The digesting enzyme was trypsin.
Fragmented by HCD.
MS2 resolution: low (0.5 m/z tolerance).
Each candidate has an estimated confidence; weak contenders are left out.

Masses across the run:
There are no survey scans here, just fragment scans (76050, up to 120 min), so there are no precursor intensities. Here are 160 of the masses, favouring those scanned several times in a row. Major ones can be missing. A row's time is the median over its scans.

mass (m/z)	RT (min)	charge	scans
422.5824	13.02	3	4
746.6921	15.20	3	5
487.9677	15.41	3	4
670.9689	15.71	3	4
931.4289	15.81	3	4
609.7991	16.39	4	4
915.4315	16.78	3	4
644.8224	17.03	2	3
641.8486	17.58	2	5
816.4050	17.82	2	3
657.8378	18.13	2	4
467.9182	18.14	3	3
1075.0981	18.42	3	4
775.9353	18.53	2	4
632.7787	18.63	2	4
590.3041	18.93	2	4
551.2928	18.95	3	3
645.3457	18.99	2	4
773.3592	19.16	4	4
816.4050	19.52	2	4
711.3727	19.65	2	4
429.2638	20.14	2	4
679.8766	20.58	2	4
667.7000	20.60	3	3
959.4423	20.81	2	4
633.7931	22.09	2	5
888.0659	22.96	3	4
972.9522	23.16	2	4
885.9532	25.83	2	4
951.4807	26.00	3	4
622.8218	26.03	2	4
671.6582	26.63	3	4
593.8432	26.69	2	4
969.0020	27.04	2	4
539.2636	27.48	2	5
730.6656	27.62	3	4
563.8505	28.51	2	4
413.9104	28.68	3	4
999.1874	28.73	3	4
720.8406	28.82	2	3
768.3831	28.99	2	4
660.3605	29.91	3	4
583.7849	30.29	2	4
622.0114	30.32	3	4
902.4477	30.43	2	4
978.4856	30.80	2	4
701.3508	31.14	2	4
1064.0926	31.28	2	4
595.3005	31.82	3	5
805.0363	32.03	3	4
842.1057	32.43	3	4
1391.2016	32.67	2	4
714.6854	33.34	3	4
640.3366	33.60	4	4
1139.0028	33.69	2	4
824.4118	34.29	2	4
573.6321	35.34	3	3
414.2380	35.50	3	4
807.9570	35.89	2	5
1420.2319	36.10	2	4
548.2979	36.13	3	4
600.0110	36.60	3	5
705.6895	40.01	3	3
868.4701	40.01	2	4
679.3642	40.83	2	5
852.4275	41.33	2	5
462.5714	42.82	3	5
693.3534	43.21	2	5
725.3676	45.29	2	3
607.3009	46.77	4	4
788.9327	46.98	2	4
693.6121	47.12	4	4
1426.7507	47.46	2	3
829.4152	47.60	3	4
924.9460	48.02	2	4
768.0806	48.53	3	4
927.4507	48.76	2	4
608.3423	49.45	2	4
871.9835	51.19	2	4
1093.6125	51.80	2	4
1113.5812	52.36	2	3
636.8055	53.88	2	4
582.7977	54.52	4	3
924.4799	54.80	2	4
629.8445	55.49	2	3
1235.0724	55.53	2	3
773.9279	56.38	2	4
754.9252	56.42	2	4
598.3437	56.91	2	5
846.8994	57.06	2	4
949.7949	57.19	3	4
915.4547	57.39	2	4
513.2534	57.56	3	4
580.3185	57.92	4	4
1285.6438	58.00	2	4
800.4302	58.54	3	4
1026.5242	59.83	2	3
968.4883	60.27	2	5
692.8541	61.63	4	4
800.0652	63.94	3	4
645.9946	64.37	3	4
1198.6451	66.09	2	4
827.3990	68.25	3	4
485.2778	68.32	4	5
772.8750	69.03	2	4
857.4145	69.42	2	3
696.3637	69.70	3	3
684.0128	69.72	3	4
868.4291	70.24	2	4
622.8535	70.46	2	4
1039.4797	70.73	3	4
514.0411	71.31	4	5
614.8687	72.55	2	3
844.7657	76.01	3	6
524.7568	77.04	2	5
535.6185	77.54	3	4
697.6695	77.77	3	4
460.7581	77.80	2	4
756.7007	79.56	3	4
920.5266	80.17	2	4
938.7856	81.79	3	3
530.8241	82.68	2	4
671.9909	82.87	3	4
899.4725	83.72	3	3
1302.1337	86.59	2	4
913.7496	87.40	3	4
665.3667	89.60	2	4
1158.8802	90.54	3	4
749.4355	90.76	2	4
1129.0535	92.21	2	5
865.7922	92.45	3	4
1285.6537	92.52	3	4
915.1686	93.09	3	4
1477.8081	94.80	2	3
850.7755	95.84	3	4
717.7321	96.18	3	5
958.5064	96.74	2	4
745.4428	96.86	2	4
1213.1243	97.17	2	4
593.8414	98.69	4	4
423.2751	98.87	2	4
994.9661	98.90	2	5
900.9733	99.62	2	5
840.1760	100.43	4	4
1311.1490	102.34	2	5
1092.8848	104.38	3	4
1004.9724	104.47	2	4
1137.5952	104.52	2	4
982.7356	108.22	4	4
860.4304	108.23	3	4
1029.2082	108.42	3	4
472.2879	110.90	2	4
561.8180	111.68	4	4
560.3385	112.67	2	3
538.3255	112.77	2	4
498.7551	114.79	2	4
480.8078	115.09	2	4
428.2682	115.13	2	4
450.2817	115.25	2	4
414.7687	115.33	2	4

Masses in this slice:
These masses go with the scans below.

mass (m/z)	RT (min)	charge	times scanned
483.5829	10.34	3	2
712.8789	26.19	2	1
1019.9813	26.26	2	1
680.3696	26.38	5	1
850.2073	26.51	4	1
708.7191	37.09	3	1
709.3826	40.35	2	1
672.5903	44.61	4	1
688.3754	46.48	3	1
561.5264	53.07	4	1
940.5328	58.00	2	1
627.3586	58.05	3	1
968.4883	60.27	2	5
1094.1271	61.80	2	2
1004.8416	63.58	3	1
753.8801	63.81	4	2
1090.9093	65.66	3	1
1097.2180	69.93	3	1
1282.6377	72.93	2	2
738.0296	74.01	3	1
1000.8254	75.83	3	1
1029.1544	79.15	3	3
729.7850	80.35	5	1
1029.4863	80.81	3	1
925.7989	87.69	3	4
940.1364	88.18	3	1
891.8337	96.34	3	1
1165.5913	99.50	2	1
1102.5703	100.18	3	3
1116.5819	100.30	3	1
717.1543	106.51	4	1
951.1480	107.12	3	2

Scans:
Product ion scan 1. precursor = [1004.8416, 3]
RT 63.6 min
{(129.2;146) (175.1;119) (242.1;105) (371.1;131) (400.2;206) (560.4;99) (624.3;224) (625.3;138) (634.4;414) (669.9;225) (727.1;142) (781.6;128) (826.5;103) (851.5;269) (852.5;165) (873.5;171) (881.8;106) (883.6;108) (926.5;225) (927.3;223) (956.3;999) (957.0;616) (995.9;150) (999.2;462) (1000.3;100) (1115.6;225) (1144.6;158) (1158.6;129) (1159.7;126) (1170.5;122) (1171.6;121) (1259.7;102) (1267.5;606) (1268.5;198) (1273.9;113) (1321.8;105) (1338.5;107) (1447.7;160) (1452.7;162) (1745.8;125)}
Match: GAIEVLIREYSSELNAPSQESDSHPRK
How sure: 0.99
Labelled peaks: [(1267.5, "y11"), (999.2, "prec-H2O(3+)"), (634.4, "y11(2+)"), (669.9, "y12(2+)"), (624.3, "y5"), (400.2, "y3"), (1268.5, "y11 iso1"), (873.5, "b16(2+)"), (1452.7, "y13"), (1447.7, "b13"), (1144.6, "b10"), (129.2, "b2 or y1-H2O"), (727.1, "y13(2+)"), (371.1, "b4"), (1745.8, "b16"), (1170.5, "y10"), (1338.5, "y12"), (881.8, "y23(3+)"), (242.1, "b3"), (1321.8, "y23(2+)"), (826.5, "y7")]

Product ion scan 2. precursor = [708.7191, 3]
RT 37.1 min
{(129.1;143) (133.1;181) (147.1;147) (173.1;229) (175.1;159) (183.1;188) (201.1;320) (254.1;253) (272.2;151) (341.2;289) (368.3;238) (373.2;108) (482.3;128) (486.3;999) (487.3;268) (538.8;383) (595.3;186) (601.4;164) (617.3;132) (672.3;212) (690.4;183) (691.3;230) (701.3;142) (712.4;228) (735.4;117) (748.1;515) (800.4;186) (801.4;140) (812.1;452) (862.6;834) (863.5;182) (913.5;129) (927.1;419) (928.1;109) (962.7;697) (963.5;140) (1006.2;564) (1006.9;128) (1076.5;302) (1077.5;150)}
Match: LSAETQATRGPVLQADPTLR
How sure: 0.99
Labelled peaks: [(486.3, "y4"), (862.6, "y16(2+)"), (962.7, "y18(2+)"), (1006.2, "y19(2+)"), (748.1, "y14(2+)"), (812.1, "y15(2+)"), (927.1, "y17(2+)"), (201.1, "b2"), (487.3, "y4 iso1"), (254.1, "b3-H2O"), (173.1, "a2"), (712.4, "y13(2+)"), (672.3, "y6"), (183.1, "b2-H2O"), (800.4, "y7"), (601.4, "y5"), (175.1, "y1"), (272.2, "b3"), (701.3, "b7"), (913.5, "y8"), (373.2, "a4")]

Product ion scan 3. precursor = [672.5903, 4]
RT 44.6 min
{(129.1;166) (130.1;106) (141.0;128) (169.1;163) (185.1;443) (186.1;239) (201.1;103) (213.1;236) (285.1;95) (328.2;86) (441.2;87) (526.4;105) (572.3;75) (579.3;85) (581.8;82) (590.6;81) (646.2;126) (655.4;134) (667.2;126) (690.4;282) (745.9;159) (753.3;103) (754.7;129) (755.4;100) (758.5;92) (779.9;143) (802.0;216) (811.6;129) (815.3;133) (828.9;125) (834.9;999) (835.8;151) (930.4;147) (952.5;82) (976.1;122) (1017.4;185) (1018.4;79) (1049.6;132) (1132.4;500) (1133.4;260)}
Match: ANPGIHFDVDLEAQEVKAGEKTYR
How sure: 0.99
Labelled peaks: [(834.9, "y22(3+)"), (690.4, "y12(2+) or b13(2+)"), (169.1, "b2-NH3"), (1049.6, "y18(2+) or b10-NH3"), (754.7, "b14(2+) or y13(2+)"), (811.6, "y14(2+)"), (976.1, "y17(2+)"), (526.4, "y9(2+)"), (753.3, "y6"), (952.5, "y8"), (572.3, "b6-H2O")]

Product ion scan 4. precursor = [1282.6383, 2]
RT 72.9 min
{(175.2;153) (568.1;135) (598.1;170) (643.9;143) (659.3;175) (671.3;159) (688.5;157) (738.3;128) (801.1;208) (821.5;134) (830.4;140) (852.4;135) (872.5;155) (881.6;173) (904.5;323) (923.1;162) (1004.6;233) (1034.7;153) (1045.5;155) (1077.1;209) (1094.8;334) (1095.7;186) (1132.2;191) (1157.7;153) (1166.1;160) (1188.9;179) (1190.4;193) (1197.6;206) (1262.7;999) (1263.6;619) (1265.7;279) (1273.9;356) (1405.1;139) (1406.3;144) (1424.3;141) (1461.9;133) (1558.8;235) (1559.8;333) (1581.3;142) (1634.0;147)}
Match: unidentified

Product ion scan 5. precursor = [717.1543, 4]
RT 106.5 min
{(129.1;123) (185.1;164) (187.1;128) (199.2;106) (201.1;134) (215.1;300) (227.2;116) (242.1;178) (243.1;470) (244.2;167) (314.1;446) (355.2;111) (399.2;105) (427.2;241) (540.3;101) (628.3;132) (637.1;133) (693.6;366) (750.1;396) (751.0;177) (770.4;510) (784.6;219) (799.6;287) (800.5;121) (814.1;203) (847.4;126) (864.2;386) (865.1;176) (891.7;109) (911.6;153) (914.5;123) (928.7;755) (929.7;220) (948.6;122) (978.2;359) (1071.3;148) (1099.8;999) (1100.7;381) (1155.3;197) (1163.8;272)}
Match: LEALLQGGEVEEVILQAEKELSLARK
How sure: 0.99
Labelled peaks: [(1099.8, "y20(2+)"), (928.7, "y16(2+)"), (243.1, "b2"), (314.1, "b3"), (750.1, "y13(2+)"), (864.2, "y15(2+)"), (693.6, "y12(2+)"), (978.2, "y17(2+)"), (215.1, "a2"), (799.6, "y14(2+)"), (1163.8, "y21(2+)"), (427.2, "b4"), (814.1, "y22(3+)"), (911.6, "b9"), (1071.3, "y19(2+)"), (637.1, "y11(2+)"), (129.1, "y1-H2O"), (399.2, "a4"), (540.3, "b5")]

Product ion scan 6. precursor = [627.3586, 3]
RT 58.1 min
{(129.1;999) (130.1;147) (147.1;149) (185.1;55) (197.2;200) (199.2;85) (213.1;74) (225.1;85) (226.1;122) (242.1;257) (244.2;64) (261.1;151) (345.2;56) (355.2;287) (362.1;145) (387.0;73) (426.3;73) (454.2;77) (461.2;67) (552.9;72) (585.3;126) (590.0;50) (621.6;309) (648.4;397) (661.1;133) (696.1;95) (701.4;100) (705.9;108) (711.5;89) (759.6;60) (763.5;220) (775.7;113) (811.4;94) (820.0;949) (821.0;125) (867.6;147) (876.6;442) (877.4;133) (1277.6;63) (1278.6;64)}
Match: KILDDLRHLESVVTNK
How sure: 0.99
Labelled peaks: [(129.1, "y1-H2O"), (820.0, "y14(2+)"), (876.6, "y15(2+)"), (648.4, "y11(2+)"), (621.6, "prec-H2O(3+)"), (355.2, "b3"), (242.1, "b2"), (763.5, "y13(2+)"), (261.1, "y2"), (147.1, "y1"), (867.6, "b15(2+) or y15-H2O(2+)"), (362.1, "y3"), (661.1, "b11(2+)"), (585.3, "b5"), (705.9, "y12(2+)"), (701.4, "b12-H2O(2+)"), (811.4, "y14-NH3(2+) or y14-H2O(2+)"), (225.1, "b2-NH3"), (552.9, "b9(2+)"), (461.2, "y4"), (244.2, "y2-NH3"), (1278.6, "y11-NH3"), (1277.6, "y11-H2O"), (345.2, "y3-NH3")]

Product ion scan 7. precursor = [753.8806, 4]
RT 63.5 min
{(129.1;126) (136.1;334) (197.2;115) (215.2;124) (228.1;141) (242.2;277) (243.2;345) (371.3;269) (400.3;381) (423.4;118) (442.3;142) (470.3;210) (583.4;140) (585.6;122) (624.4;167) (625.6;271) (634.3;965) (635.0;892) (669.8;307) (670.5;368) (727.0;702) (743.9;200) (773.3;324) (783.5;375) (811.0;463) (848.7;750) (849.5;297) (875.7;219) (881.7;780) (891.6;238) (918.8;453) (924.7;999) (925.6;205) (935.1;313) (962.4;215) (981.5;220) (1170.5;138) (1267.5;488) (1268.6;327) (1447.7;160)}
Same neutral mass as scan 1, in a different charge state and at about the same time. The peaks in common include scan 1's y3, y5, y10, y11, y11(2+), y12(2+), y13(2+) and y23(3+).
Match: GAIEVLIREYSSELNAPSQESDSHPRK
How sure: 0.99
Labelled peaks: [(924.7, "y24(3+)"), (634.3, "y11(2+)"), (881.7, "y23(3+)"), (727.0, "y13(2+)"), (1267.5, "y11"), (811.0, "y21(3+)"), (400.3, "y3"), (783.5, "y14(2+)"), (136.1, "immonium Y"), (1268.6, "y11 iso1"), (773.3, "y20(3+)"), (935.1, "y17(2+)"), (669.8, "y12(2+)"), (242.2, "b3"), (371.3, "b4"), (891.6, "y16(2+)"), (981.5, "b9"), (962.4, "y25(3+)"), (470.3, "b5"), (624.4, "y5"), (1447.7, "b13"), (442.3, "a5"), (583.4, "b6"), (1170.5, "y10"), (129.1, "b2")]

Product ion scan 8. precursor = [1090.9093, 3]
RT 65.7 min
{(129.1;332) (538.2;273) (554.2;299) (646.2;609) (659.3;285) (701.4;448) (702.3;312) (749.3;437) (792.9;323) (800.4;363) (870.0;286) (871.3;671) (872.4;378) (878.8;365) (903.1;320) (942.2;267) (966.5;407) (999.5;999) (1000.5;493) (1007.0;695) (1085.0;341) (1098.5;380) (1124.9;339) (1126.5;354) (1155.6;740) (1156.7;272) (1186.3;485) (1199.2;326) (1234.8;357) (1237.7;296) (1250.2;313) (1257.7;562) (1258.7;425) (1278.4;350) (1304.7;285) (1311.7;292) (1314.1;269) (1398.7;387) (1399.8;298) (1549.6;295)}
Match: KDKYTLPGGLLAPGGNSMASGVGVGAGLGGGLNQR with an M+1 precursor
How sure: 0.50
Not ruled out: KDKYTLPGGLLAPGGNSMASGVGVGAGLGAGVNQR with an M+1 precursor (0.40)
More than one peptide fits the precursor and some of the fragments.
Labelled peaks (first sequence): [(999.5, "y11"), (1155.6, "y13"), (1007.0, "y23(2+)"), (871.3, "y9"), (1257.7, "b12"), (1000.5, "y11 iso1"), (701.4, "y7"), (749.3, "b6"), (1258.7, "b12 iso1"), (1398.7, "y16"), (1098.5, "y12"), (872.4, "y9 iso1"), (1399.8, "y16 iso1"), (1237.7, "y14-NH3"), (1311.7, "y15"), (1304.7, "b29-H2O(2+)"), (1156.7, "y13 iso1"), (1314.1, "b29(2+)")]

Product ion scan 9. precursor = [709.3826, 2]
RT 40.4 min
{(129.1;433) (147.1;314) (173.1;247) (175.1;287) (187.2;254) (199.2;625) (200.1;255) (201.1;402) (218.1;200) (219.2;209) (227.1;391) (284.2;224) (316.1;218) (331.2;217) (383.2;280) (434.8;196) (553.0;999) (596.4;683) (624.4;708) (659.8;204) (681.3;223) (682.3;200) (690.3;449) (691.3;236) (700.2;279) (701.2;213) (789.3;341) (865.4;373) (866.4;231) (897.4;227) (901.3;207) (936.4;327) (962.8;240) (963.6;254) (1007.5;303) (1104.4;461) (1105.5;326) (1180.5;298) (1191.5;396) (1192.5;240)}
Match: ILSPAFVSHYAGR
How sure: 0.99
Labelled peaks: [(553.0, "y10(2+)"), (596.4, "y11(2+)"), (199.2, "a2"), (1104.4, "y10"), (690.3, "y6"), (1191.5, "y11"), (227.1, "b2"), (789.3, "y7"), (936.4, "y8"), (1105.5, "y10 iso1"), (1007.5, "y9"), (175.1, "y1"), (383.2, "a4"), (700.2, "prec-H2O(2+)"), (1192.5, "y11 iso1"), (691.3, "y6 iso1")]

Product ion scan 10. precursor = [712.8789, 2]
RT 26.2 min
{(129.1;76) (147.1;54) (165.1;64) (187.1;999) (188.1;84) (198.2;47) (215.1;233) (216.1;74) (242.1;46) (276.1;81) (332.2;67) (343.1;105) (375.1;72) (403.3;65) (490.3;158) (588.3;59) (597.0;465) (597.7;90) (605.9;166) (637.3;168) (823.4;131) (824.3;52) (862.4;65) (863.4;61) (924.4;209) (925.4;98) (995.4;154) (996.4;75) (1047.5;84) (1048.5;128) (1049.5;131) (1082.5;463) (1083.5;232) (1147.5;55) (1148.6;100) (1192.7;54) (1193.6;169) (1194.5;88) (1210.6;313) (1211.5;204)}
Match: TIQSATWFSAGKK
How sure: 0.99
Labelled peaks: [(187.1, "a2"), (597.0, "y11-H2O(2+)"), (1082.5, "y10"), (1210.6, "y11"), (215.1, "b2"), (1083.5, "y10 iso1"), (924.4, "y8"), (1211.5, "y11 iso1"), (1193.6, "y11-NH3"), (637.3, "y6"), (605.9, "y11(2+)"), (490.3, "y5"), (995.4, "y9"), (823.4, "y7"), (343.1, "b3"), (925.4, "y8 iso1"), (1194.5, "y11-NH3 iso1"), (129.1, "y1-H2O"), (996.4, "y9 iso1"), (332.2, "y3"), (403.3, "y4"), (147.1, "y1"), (1192.7, "y11-H2O"), (824.3, "y7 iso1")]

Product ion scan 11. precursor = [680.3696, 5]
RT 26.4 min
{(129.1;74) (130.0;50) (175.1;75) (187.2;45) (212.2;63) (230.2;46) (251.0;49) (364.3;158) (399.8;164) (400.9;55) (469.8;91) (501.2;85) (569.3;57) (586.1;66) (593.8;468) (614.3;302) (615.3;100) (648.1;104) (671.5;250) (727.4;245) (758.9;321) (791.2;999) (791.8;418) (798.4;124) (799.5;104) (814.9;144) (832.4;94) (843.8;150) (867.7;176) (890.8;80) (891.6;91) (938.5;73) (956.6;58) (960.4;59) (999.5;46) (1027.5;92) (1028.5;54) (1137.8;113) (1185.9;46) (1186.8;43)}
Match: RGAESILAASAPPQHQERPGAVAIGSVRGQTTGK
How sure: 0.90
Labelled peaks: [(791.2, "y23(3+)"), (758.9, "y22(3+)"), (614.3, "b6"), (727.4, "b7"), (867.7, "y26(3+)"), (399.8, "b8(2+)"), (364.3, "b7(2+)"), (843.8, "y25(3+)"), (814.9, "y24(3+)"), (798.4, "b8"), (1137.8, "y22(2+)"), (615.3, "b6 iso1"), (1027.5, "b11 or b20(2+)"), (469.8, "b10-H2O(2+)"), (501.2, "b5"), (938.5, "b10-H2O"), (251.0, "b5(2+)"), (187.2, "y2-NH3")]

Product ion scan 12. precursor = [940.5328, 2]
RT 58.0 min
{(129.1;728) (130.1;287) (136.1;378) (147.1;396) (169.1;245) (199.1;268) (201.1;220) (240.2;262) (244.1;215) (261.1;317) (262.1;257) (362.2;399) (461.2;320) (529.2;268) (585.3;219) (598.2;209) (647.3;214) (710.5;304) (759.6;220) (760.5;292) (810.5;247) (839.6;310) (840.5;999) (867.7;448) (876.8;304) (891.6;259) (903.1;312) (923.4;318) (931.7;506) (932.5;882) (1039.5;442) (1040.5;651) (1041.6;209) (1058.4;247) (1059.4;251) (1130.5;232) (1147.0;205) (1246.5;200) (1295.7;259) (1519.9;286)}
The same neutral mass as scan 6, in a different charge state and at about the same time. Recurring here: scan 6's b5, y1, y2, y3, y4 and y15(2+).
Match: KILDDLRHLESVVTNK
How sure: 0.90
Labelled peaks: [(932.5, "prec-NH3(2+)"), (129.1, "y1-H2O"), (931.7, "prec-H2O(2+)"), (867.7, "b15(2+) or y15-H2O(2+)"), (362.2, "y3"), (147.1, "y1"), (461.2, "y4"), (261.1, "y2"), (710.5, "b12(2+)"), (876.8, "y15(2+)"), (1295.7, "y11"), (810.5, "b14(2+)"), (585.3, "b5"), (244.1, "y2-NH3"), (647.3, "y6")]

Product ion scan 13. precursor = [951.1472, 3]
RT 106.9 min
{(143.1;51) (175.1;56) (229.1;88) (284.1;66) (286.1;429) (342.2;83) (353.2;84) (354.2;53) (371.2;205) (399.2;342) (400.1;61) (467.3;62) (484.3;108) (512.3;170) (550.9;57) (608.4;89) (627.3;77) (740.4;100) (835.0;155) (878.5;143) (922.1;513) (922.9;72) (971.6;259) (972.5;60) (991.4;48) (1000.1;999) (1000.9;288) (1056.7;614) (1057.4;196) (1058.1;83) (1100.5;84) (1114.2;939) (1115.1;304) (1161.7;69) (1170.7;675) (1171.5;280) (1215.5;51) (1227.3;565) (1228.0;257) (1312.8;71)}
Match: IDGILLDLGVSSPQLDDAERGFSFMR
How sure: 0.99
Labelled peaks: [(1000.1, "y18(2+)"), (1114.2, "y20(2+)"), (1170.7, "y21(2+)"), (1056.7, "y19(2+)"), (1227.3, "y22(2+)"), (922.1, "y16(2+)"), (286.1, "b3"), (399.2, "b4"), (971.6, "y17(2+)"), (371.2, "a4"), (512.3, "b5"), (835.0, "y14(2+)"), (878.5, "y15(2+)"), (484.3, "a5"), (740.4, "b7"), (608.4, "y10(2+) or b6-NH3"), (229.1, "b2"), (1100.5, "y9"), (1161.7, "y21-H2O(2+)"), (400.1, "b4 iso1"), (175.1, "y1"), (1215.5, "y10")]

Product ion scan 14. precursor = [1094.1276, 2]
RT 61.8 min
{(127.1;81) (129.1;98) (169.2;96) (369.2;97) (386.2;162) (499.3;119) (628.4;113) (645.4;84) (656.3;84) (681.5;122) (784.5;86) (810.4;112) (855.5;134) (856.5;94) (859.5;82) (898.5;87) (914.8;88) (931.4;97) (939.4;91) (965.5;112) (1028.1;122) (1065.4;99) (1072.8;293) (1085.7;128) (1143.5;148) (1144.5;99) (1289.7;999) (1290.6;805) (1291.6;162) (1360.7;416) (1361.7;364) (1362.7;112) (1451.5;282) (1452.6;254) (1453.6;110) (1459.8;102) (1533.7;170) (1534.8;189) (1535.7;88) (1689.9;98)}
Match: unidentified

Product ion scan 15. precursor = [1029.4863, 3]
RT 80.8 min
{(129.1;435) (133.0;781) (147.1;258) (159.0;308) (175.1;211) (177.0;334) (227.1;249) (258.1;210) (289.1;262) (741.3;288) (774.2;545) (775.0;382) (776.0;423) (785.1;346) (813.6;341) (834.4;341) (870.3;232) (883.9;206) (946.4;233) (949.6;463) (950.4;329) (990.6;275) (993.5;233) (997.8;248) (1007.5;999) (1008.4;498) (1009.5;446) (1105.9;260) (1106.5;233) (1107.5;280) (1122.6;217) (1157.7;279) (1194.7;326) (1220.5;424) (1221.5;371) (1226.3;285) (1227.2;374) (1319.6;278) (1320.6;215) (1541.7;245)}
Match: WTDQSGQDRYTTEVVVNVGGTMQMLGGR with an M+1 precursor
How sure: 0.85
Labelled peaks: [(1007.5, "y10"), (1008.4, "y10 iso1"), (1220.5, "y12"), (1221.5, "y12 iso1"), (785.1, "b13(2+)"), (834.4, "b14(2+)"), (159.0, "immonium W"), (1319.6, "y13"), (990.6, "b17(2+)"), (289.1, "y3"), (997.8, "y19-H2O(2+) or y19-NH3(2+)"), (1106.5, "y11"), (1320.6, "y13 iso1"), (175.1, "y1"), (883.9, "b15(2+)")]

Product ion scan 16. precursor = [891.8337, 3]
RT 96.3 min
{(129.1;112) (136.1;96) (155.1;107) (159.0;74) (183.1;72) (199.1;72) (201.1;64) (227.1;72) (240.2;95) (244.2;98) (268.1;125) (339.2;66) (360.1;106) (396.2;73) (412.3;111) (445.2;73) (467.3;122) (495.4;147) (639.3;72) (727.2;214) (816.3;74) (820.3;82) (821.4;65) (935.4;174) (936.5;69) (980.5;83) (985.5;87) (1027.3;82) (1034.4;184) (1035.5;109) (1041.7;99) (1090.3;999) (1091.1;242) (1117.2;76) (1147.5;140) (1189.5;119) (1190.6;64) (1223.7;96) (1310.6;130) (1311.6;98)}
Match: AGVPGIPPNSTLVFDVELLDVKPAPK
How sure: 0.90
Labelled peaks: [(1090.3, "y20(2+)"), (727.2, "y13-H2O(2+) or y20(3+)"), (495.4, "b6"), (467.3, "a6"), (129.1, "b2"), (412.3, "y4"), (1041.7, "y19(2+)"), (244.2, "y2"), (1223.7, "y23(2+)"), (816.3, "y23(3+)"), (227.1, "y2-NH3")]

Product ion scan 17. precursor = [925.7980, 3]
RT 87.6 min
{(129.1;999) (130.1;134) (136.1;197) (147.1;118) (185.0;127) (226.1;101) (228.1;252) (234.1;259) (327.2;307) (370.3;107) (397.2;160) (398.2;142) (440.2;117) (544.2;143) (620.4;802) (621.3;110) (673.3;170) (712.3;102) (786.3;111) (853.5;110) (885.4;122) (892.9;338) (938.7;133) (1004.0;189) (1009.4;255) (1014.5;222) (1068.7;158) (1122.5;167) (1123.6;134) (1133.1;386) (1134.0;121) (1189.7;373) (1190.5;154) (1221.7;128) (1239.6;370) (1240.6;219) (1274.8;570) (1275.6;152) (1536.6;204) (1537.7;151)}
Match: VKGLIEEMASAYEDPKEVIEFYSK
How sure: 0.99
Labelled peaks: [(129.1, "y1-H2O"), (620.4, "y10(2+)"), (1274.8, "y22(2+)"), (1133.1, "y19(2+)"), (1189.7, "y20(2+)"), (1239.6, "y10"), (892.9, "y23(3+)"), (234.1, "y2"), (228.1, "b2"), (1014.5, "y8"), (1240.6, "y10 iso1"), (1536.6, "b14"), (136.1, "immonium Y"), (1004.0, "y17(2+)"), (673.3, "y5"), (397.2, "y3"), (1068.7, "y18(2+)"), (1537.7, "b14 iso1"), (544.2, "y4"), (938.7, "y16(2+)"), (885.4, "y7"), (147.1, "y1"), (786.3, "y6"), (370.3, "a4")]

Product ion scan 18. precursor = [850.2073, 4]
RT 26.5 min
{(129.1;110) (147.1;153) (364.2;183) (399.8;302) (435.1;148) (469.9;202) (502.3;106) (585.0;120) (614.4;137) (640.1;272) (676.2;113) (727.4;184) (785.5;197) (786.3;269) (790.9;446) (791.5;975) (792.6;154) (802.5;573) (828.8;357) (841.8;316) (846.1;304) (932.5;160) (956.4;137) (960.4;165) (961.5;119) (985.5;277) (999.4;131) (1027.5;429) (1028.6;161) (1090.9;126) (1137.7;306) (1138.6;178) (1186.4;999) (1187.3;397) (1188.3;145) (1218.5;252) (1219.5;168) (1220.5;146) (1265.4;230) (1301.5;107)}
The same neutral mass as scan 11, at another charge and at about the same time. Shared peaks include that scan's b6, b7, b7(2+), b8(2+), y22(2+) and y23(3+).
Match: RGAESILAASAPPQHQERPGAVAIGSVRGQTTGK
How sure: 0.90
Labelled peaks: [(1186.4, "y23(2+)"), (791.5, "y23(3+)"), (1027.5, "b11 or b20(2+)"), (1137.7, "y22(2+)"), (399.8, "b8(2+)"), (1265.4, "y25(2+)"), (727.4, "b7"), (364.2, "b7(2+)"), (147.1, "y1"), (435.1, "b9(2+)"), (614.4, "b6"), (956.4, "b10 or y19(2+)"), (999.4, "b19(2+) or a11"), (129.1, "a1 or y1-H2O")]

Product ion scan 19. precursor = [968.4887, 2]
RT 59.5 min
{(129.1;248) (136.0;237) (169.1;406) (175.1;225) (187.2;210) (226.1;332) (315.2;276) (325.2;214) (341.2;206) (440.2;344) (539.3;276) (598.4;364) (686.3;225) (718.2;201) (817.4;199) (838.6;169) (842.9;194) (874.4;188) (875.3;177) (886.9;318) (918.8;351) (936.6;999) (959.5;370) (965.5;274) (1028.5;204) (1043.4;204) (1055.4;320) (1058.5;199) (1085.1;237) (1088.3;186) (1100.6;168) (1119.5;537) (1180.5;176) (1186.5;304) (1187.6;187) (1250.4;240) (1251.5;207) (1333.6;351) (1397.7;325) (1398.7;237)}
Match: VPKDVFMGVDELQVGM(+15.99)R
How sure: 0.99
Labelled peaks: [(1119.5, "y10"), (169.1, "a2"), (959.5, "prec-H2O(2+)"), (918.8, "y16(2+)"), (440.2, "b4"), (1397.7, "y12"), (539.3, "b5"), (1398.7, "y12 iso1"), (175.1, "y1"), (686.3, "b6"), (325.2, "b3"), (817.4, "b7"), (874.4, "b8")]

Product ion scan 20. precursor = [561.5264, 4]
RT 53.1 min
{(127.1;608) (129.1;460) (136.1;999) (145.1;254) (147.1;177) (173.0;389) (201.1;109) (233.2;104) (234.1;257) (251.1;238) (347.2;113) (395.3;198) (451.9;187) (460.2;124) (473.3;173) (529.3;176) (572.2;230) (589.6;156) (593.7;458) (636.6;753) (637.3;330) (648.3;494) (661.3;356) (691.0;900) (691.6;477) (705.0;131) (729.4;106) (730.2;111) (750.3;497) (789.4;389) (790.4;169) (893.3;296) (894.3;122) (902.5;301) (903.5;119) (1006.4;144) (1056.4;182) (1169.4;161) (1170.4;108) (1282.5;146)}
Match: GDYEDRVDDYIIKNAELSK
How sure: 0.99
Labelled peaks: [(136.1, "immonium Y"), (691.0, "y17(3+)"), (636.6, "y16(3+)"), (129.1, "y1-H2O"), (593.7, "y15(3+)"), (173.0, "b2"), (789.4, "y7"), (661.3, "y6"), (902.5, "y8"), (234.1, "y2"), (145.1, "a2"), (395.3, "y7(2+)"), (451.9, "y8(2+)"), (147.1, "y1"), (529.3, "y5-H2O"), (790.4, "y7 iso1"), (705.0, "y12(2+)"), (903.5, "y8 iso1"), (347.2, "y3"), (729.4, "y18(3+)"), (233.2, "b4(2+)")]

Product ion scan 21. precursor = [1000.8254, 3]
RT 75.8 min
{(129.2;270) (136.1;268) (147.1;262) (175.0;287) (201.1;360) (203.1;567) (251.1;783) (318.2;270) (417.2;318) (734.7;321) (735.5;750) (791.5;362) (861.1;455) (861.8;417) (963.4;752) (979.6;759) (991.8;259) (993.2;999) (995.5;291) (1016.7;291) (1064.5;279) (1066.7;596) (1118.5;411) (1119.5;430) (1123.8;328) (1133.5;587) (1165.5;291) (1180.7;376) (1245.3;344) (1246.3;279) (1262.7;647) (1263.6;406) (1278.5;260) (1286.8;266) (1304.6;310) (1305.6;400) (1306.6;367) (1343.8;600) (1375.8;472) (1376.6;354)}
Match: LHNM(+15.99)EDLFGEVMVPTEEVVEIRGGQR
How sure: 0.90
Labelled peaks: [(993.2, "y18(2+)"), (251.1, "b2"), (963.4, "y25(3+)"), (735.5, "y13(2+)"), (1066.7, "y19(2+)"), (1375.8, "y24(2+)"), (1180.7, "y21(2+)"), (1245.3, "y22(2+)"), (417.2, "y4"), (1016.7, "b8"), (175.0, "y1")]

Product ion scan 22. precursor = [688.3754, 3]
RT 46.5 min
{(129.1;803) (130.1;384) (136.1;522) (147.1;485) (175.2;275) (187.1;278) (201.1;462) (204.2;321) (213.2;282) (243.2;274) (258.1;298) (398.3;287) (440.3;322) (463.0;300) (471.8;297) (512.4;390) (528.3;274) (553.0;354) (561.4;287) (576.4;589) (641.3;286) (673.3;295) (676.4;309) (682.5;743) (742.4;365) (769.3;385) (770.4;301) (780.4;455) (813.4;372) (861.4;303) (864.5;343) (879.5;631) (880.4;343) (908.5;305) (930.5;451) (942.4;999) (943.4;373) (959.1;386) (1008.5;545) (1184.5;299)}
Match: RIEEITAEIEVGRVYTGK
How sure: 0.99
Labelled peaks: [(942.4, "b8"), (129.1, "a1 or y1-H2O"), (682.5, "prec-H2O(3+)"), (879.5, "y8"), (1008.5, "y9"), (136.1, "immonium Y"), (147.1, "y1"), (780.4, "y7"), (930.5, "b16(2+)"), (959.1, "b17(2+)"), (943.4, "b8 iso1"), (813.4, "b7"), (742.4, "b6"), (880.4, "y8 iso1"), (440.3, "y8(2+)"), (204.2, "y2"), (1184.5, "b10"), (471.8, "b8(2+)"), (398.3, "b7-H2O(2+)"), (561.4, "y10(2+)"), (641.3, "b5"), (187.1, "y2-NH3"), (528.3, "b4 or b9(2+)")]

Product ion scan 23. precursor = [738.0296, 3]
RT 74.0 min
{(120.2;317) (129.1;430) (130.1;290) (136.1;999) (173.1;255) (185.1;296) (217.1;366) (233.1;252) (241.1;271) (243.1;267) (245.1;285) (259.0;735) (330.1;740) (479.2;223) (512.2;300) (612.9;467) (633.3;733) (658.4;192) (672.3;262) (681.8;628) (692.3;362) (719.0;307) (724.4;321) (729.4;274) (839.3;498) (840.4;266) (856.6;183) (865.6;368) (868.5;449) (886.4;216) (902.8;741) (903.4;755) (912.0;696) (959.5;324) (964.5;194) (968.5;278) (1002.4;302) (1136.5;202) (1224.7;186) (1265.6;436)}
Match: VRDDAN(+0.98)TLHIEPLPYSLEE
How sure: 0.85
Labelled peaks: [(136.1, "immonium Y"), (633.3, "b11(2+)"), (912.0, "b16(2+)"), (681.8, "b12(2+)"), (868.5, "b15(2+)"), (1265.6, "b11"), (959.5, "b17-H2O(2+)"), (512.2, "b9(2+)"), (968.5, "b17(2+)"), (729.4, "b13-H2O(2+)"), (672.3, "b6"), (886.4, "b8"), (1136.5, "b10")]

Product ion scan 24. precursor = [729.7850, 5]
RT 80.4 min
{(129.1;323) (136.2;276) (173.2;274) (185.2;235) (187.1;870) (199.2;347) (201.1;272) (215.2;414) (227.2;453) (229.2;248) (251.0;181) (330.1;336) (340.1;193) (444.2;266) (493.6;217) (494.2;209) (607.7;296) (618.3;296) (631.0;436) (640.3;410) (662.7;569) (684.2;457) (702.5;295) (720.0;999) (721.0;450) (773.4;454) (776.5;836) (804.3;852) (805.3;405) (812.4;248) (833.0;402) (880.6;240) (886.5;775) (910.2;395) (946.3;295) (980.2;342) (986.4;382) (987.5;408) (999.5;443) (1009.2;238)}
Match: TLDYQSPLTTTRYTLPELLDNSQQLIHEARK
How sure: 0.90
Labelled peaks: [(720.0, "y12(2+)"), (187.1, "a2"), (776.5, "y13(2+)"), (631.0, "y16(3+)"), (215.2, "b2"), (640.3, "y5"), (833.0, "y14(2+)"), (910.2, "y23(3+)"), (980.2, "y25(3+)"), (330.1, "b3"), (129.1, "y1-H2O"), (946.3, "y16(2+)"), (702.5, "y18(3+)"), (136.2, "immonium Y"), (1009.2, "y26(3+)")]

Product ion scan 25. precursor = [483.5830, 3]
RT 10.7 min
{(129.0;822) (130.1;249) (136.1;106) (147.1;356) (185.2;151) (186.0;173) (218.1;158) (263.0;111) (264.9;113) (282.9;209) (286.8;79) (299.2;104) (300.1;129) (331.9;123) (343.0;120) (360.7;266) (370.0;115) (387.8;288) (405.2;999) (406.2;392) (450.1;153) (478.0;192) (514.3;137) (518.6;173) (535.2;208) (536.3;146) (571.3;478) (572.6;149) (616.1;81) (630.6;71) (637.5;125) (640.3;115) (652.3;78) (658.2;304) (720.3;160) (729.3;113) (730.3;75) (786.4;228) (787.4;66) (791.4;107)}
Match: LREGN(+0.98)SAGKETSAK
How sure: 0.90
Labelled peaks: [(129.0, "y1-H2O"), (571.3, "b5"), (406.2, "y4"), (147.1, "y1"), (658.2, "b6"), (360.7, "y7(2+)"), (786.4, "b8"), (535.2, "y5"), (720.3, "y7"), (218.1, "y2"), (640.3, "b6-H2O"), (729.3, "b7"), (791.4, "y8"), (616.1, "b12(2+)"), (652.3, "b13(2+)"), (787.4, "b8 iso1")]

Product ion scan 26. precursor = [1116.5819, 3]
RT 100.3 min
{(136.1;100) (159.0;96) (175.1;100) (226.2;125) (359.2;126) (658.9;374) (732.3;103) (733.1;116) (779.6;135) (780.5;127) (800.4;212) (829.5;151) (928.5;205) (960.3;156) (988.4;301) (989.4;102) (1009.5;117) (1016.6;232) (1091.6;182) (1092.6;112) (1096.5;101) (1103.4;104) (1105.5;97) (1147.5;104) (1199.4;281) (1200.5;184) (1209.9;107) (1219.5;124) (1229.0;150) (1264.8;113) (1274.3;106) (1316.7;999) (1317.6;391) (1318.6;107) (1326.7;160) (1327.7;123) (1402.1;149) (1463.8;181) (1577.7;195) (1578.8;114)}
Match: FLDEK(+42.05)GQQPNPDFVLNFPQYQGASILLAR
How sure: 0.80
Labelled peaks: [(1316.7, "y12"), (1317.6, "y12 iso1"), (658.9, "y12(2+)"), (988.4, "b8"), (1199.4, "b10"), (1016.6, "b17(2+)"), (800.4, "y8"), (928.5, "y9"), (1577.7, "y14"), (1200.5, "b10 iso1"), (1091.6, "y10"), (1463.8, "y13"), (829.5, "b14(2+)"), (359.2, "y3"), (1219.5, "y11"), (1578.8, "y14 iso1"), (1092.6, "y10 iso1"), (732.3, "b6"), (989.4, "b8 iso1"), (175.1, "y1"), (136.1, "immonium Y")]

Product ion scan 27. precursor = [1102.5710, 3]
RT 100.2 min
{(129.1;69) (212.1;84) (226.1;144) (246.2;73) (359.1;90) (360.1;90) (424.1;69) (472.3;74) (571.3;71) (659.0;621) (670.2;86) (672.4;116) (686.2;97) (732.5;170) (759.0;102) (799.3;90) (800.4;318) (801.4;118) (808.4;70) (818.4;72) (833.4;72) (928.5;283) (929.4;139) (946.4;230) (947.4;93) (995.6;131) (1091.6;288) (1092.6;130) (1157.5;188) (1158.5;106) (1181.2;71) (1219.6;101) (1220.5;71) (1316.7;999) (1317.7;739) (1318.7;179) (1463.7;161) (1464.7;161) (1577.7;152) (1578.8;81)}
Match: FLDEKGQQPNPDFVLNFPQYQGASILLAR
How sure: 0.99
Labelled peaks: [(1316.7, "y12"), (659.0, "y12(2+)"), (800.4, "y8"), (1091.6, "y10"), (928.5, "y9"), (946.4, "b8"), (1157.5, "b10"), (732.5, "y13(2+)"), (1463.7, "y13"), (1577.7, "y14"), (929.4, "y9 iso1"), (995.6, "b17(2+)"), (1092.6, "y10 iso1"), (801.4, "y8 iso1"), (672.4, "y6"), (1158.5, "b10 iso1"), (759.0, "b13(2+)"), (1219.6, "y11"), (947.4, "b8 iso1"), (359.1, "y3"), (799.3, "b14-H2O(2+)"), (1578.8, "y14 iso1"), (472.3, "y4"), (246.2, "y2"), (818.4, "b7"), (1220.5, "y11 iso1"), (808.4, "b14(2+)")]

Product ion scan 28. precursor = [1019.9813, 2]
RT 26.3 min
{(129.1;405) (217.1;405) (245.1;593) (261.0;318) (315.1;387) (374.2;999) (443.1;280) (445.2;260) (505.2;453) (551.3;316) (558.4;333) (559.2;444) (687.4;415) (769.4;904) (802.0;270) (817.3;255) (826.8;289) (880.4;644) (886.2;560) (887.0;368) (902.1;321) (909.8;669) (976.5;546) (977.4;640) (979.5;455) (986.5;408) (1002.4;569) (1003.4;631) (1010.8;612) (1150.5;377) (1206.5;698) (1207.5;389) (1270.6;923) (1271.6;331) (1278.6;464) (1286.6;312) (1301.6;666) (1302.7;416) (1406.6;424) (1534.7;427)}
Match: LMEIAQQQHAQQQTAGADA
How sure: 0.80
Labelled peaks: [(374.2, "b3"), (1010.8, "prec-H2O(2+)"), (245.1, "b2"), (1278.6, "b11"), (505.2, "y6"), (1534.7, "b13"), (1406.6, "b12"), (217.1, "a2"), (1150.5, "b10"), (558.4, "b5")]

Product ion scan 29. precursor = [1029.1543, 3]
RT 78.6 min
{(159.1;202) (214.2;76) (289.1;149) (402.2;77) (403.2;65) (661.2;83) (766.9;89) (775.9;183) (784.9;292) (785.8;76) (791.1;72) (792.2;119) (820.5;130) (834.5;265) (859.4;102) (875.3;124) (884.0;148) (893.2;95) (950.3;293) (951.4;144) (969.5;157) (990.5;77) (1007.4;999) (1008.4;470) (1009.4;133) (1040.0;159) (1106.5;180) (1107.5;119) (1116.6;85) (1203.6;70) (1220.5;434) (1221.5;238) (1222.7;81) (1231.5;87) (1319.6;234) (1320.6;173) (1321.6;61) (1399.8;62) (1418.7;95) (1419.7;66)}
Match: WTDQSGQDRYTTEVVVNVGGTMQMLGGR
How sure: 0.99
Labelled peaks: [(1007.4, "y10"), (1008.4, "y10 iso1"), (1220.5, "y12"), (950.3, "y9"), (784.9, "b13(2+)"), (834.5, "b14(2+)"), (1221.5, "y12 iso1"), (1319.6, "y13"), (159.1, "immonium W"), (775.9, "b13-H2O(2+)"), (1106.5, "y11"), (1320.6, "y13 iso1"), (1040.0, "b18(2+)"), (289.1, "y3"), (884.0, "b15(2+)"), (951.4, "y9 iso1"), (1107.5, "y11 iso1"), (792.2, "y7"), (1418.7, "y14"), (893.2, "y8"), (661.2, "y6"), (402.2, "y4"), (214.2, "y2-H2O"), (1203.6, "y12-NH3"), (1419.7, "y14 iso1"), (1399.8, "y26(2+)")]

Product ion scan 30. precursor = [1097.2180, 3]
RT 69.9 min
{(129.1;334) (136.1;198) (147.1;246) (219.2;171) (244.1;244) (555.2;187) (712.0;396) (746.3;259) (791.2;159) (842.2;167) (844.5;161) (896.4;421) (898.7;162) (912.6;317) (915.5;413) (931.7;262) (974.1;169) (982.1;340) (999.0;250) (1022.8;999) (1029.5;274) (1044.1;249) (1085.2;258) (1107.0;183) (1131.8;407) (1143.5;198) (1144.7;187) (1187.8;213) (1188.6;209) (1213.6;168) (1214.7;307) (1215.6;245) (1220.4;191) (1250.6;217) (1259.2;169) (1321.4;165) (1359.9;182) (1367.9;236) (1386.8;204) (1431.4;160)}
Match: DAGYTAVISHRSGETEDATIADLAVGTAAGQIK with an M+1 precursor
How sure: 0.35
Labelled peaks: [(915.5, "y10"), (129.1, "y1-H2O"), (1214.7, "y13"), (147.1, "y1"), (1215.6, "y13 iso1"), (244.1, "b3"), (1187.8, "b23(2+)"), (136.1, "immonium Y"), (1143.5, "y12 or a11"), (844.5, "y9")]

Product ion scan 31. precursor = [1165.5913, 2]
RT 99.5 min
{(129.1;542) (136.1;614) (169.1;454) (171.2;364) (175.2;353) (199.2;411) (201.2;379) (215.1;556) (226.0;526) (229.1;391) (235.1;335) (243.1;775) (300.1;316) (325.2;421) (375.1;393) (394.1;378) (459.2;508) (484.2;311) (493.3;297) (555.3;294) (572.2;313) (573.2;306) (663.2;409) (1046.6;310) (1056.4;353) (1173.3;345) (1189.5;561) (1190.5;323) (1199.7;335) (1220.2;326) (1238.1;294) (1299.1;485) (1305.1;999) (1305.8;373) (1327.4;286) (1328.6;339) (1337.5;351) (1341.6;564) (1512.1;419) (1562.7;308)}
Match: no peptide assigned

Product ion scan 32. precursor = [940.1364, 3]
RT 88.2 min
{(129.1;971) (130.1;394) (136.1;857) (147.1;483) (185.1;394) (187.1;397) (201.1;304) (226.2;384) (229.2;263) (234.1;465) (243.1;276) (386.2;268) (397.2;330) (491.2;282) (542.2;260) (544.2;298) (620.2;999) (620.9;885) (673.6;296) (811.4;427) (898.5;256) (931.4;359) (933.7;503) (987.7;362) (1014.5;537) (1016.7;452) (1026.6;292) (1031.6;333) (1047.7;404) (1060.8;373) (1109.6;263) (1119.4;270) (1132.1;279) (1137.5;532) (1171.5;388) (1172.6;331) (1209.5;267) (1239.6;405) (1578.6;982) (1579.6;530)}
Match: VK(+43.01)GLIEEMASAYEDPKEVIEFYSK
How sure: 0.15
Not ruled out: (+43.01)-VKGLIEEMASAYEDPKEVIEFYSK (0.15)
These differ only in where the modification sits.
Labelled peaks (first sequence): [(129.1, "y1-H2O"), (136.1, "immonium Y"), (1014.5, "y8 or b9"), (147.1, "y1"), (234.1, "y2"), (1016.7, "b18(2+)"), (1239.6, "y10"), (397.2, "y3"), (544.2, "y4"), (243.1, "a2"), (542.2, "b10-H2O(2+)")]

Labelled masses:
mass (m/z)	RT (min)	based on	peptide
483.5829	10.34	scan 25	LREGN(+0.98)SAGKETSAK
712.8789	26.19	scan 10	TIQSATWFSAGKK
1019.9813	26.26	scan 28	LMEIAQQQHAQQQTAGADA (uncertain)
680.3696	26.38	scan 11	RGAESILAASAPPQHQERPGAVAIGSVRGQTTGK
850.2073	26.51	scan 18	RGAESILAASAPPQHQERPGAVAIGSVRGQTTGK
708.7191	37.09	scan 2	LSAETQATRGPVLQADPTLR
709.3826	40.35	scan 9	ILSPAFVSHYAGR
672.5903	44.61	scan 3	ANPGIHFDVDLEAQEVKAGEKTYR
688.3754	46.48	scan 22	RIEEITAEIEVGRVYTGK
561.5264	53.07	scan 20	GDYEDRVDDYIIKNAELSK
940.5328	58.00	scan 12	KILDDLRHLESVVTNK
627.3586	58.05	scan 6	KILDDLRHLESVVTNK
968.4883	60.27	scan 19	VPKDVFMGVDELQVGM(+15.99)R
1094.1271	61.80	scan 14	unknown
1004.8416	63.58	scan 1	GAIEVLIREYSSELNAPSQESDSHPRK
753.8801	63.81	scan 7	GAIEVLIREYSSELNAPSQESDSHPRK
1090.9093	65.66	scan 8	KDKYTLPGGLLAPGGNSMASGVGVGAGLGGGLNQR with an M+1 precursor (uncertain)
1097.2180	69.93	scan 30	DAGYTAVISHRSGETEDATIADLAVGTAAGQIK with an M+1 precursor (only a guess)
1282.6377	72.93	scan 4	unknown
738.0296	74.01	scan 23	VRDDAN(+0.98)TLHIEPLPYSLEE
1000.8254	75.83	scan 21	LHNM(+15.99)EDLFGEVMVPTEEVVEIRGGQR
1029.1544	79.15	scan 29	WTDQSGQDRYTTEVVVNVGGTMQMLGGR
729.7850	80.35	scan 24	TLDYQSPLTTTRYTLPELLDNSQQLIHEARK
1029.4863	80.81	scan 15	WTDQSGQDRYTTEVVVNVGGTMQMLGGR with an M+1 precursor
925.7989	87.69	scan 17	VKGLIEEMASAYEDPKEVIEFYSK
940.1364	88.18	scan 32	VK(+43.01)GLIEEMASAYEDPKEVIEFYSK (only a guess)
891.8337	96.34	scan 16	AGVPGIPPNSTLVFDVELLDVKPAPK
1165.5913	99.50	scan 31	unknown
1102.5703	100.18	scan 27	FLDEKGQQPNPDFVLNFPQYQGASILLAR
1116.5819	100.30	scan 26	FLDEK(+42.05)GQQPNPDFVLNFPQYQGASILLAR (uncertain)
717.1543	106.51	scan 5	LEALLQGGEVEEVILQAEKELSLARK
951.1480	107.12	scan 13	IDGILLDLGVSSPQLDDAERGFSFMR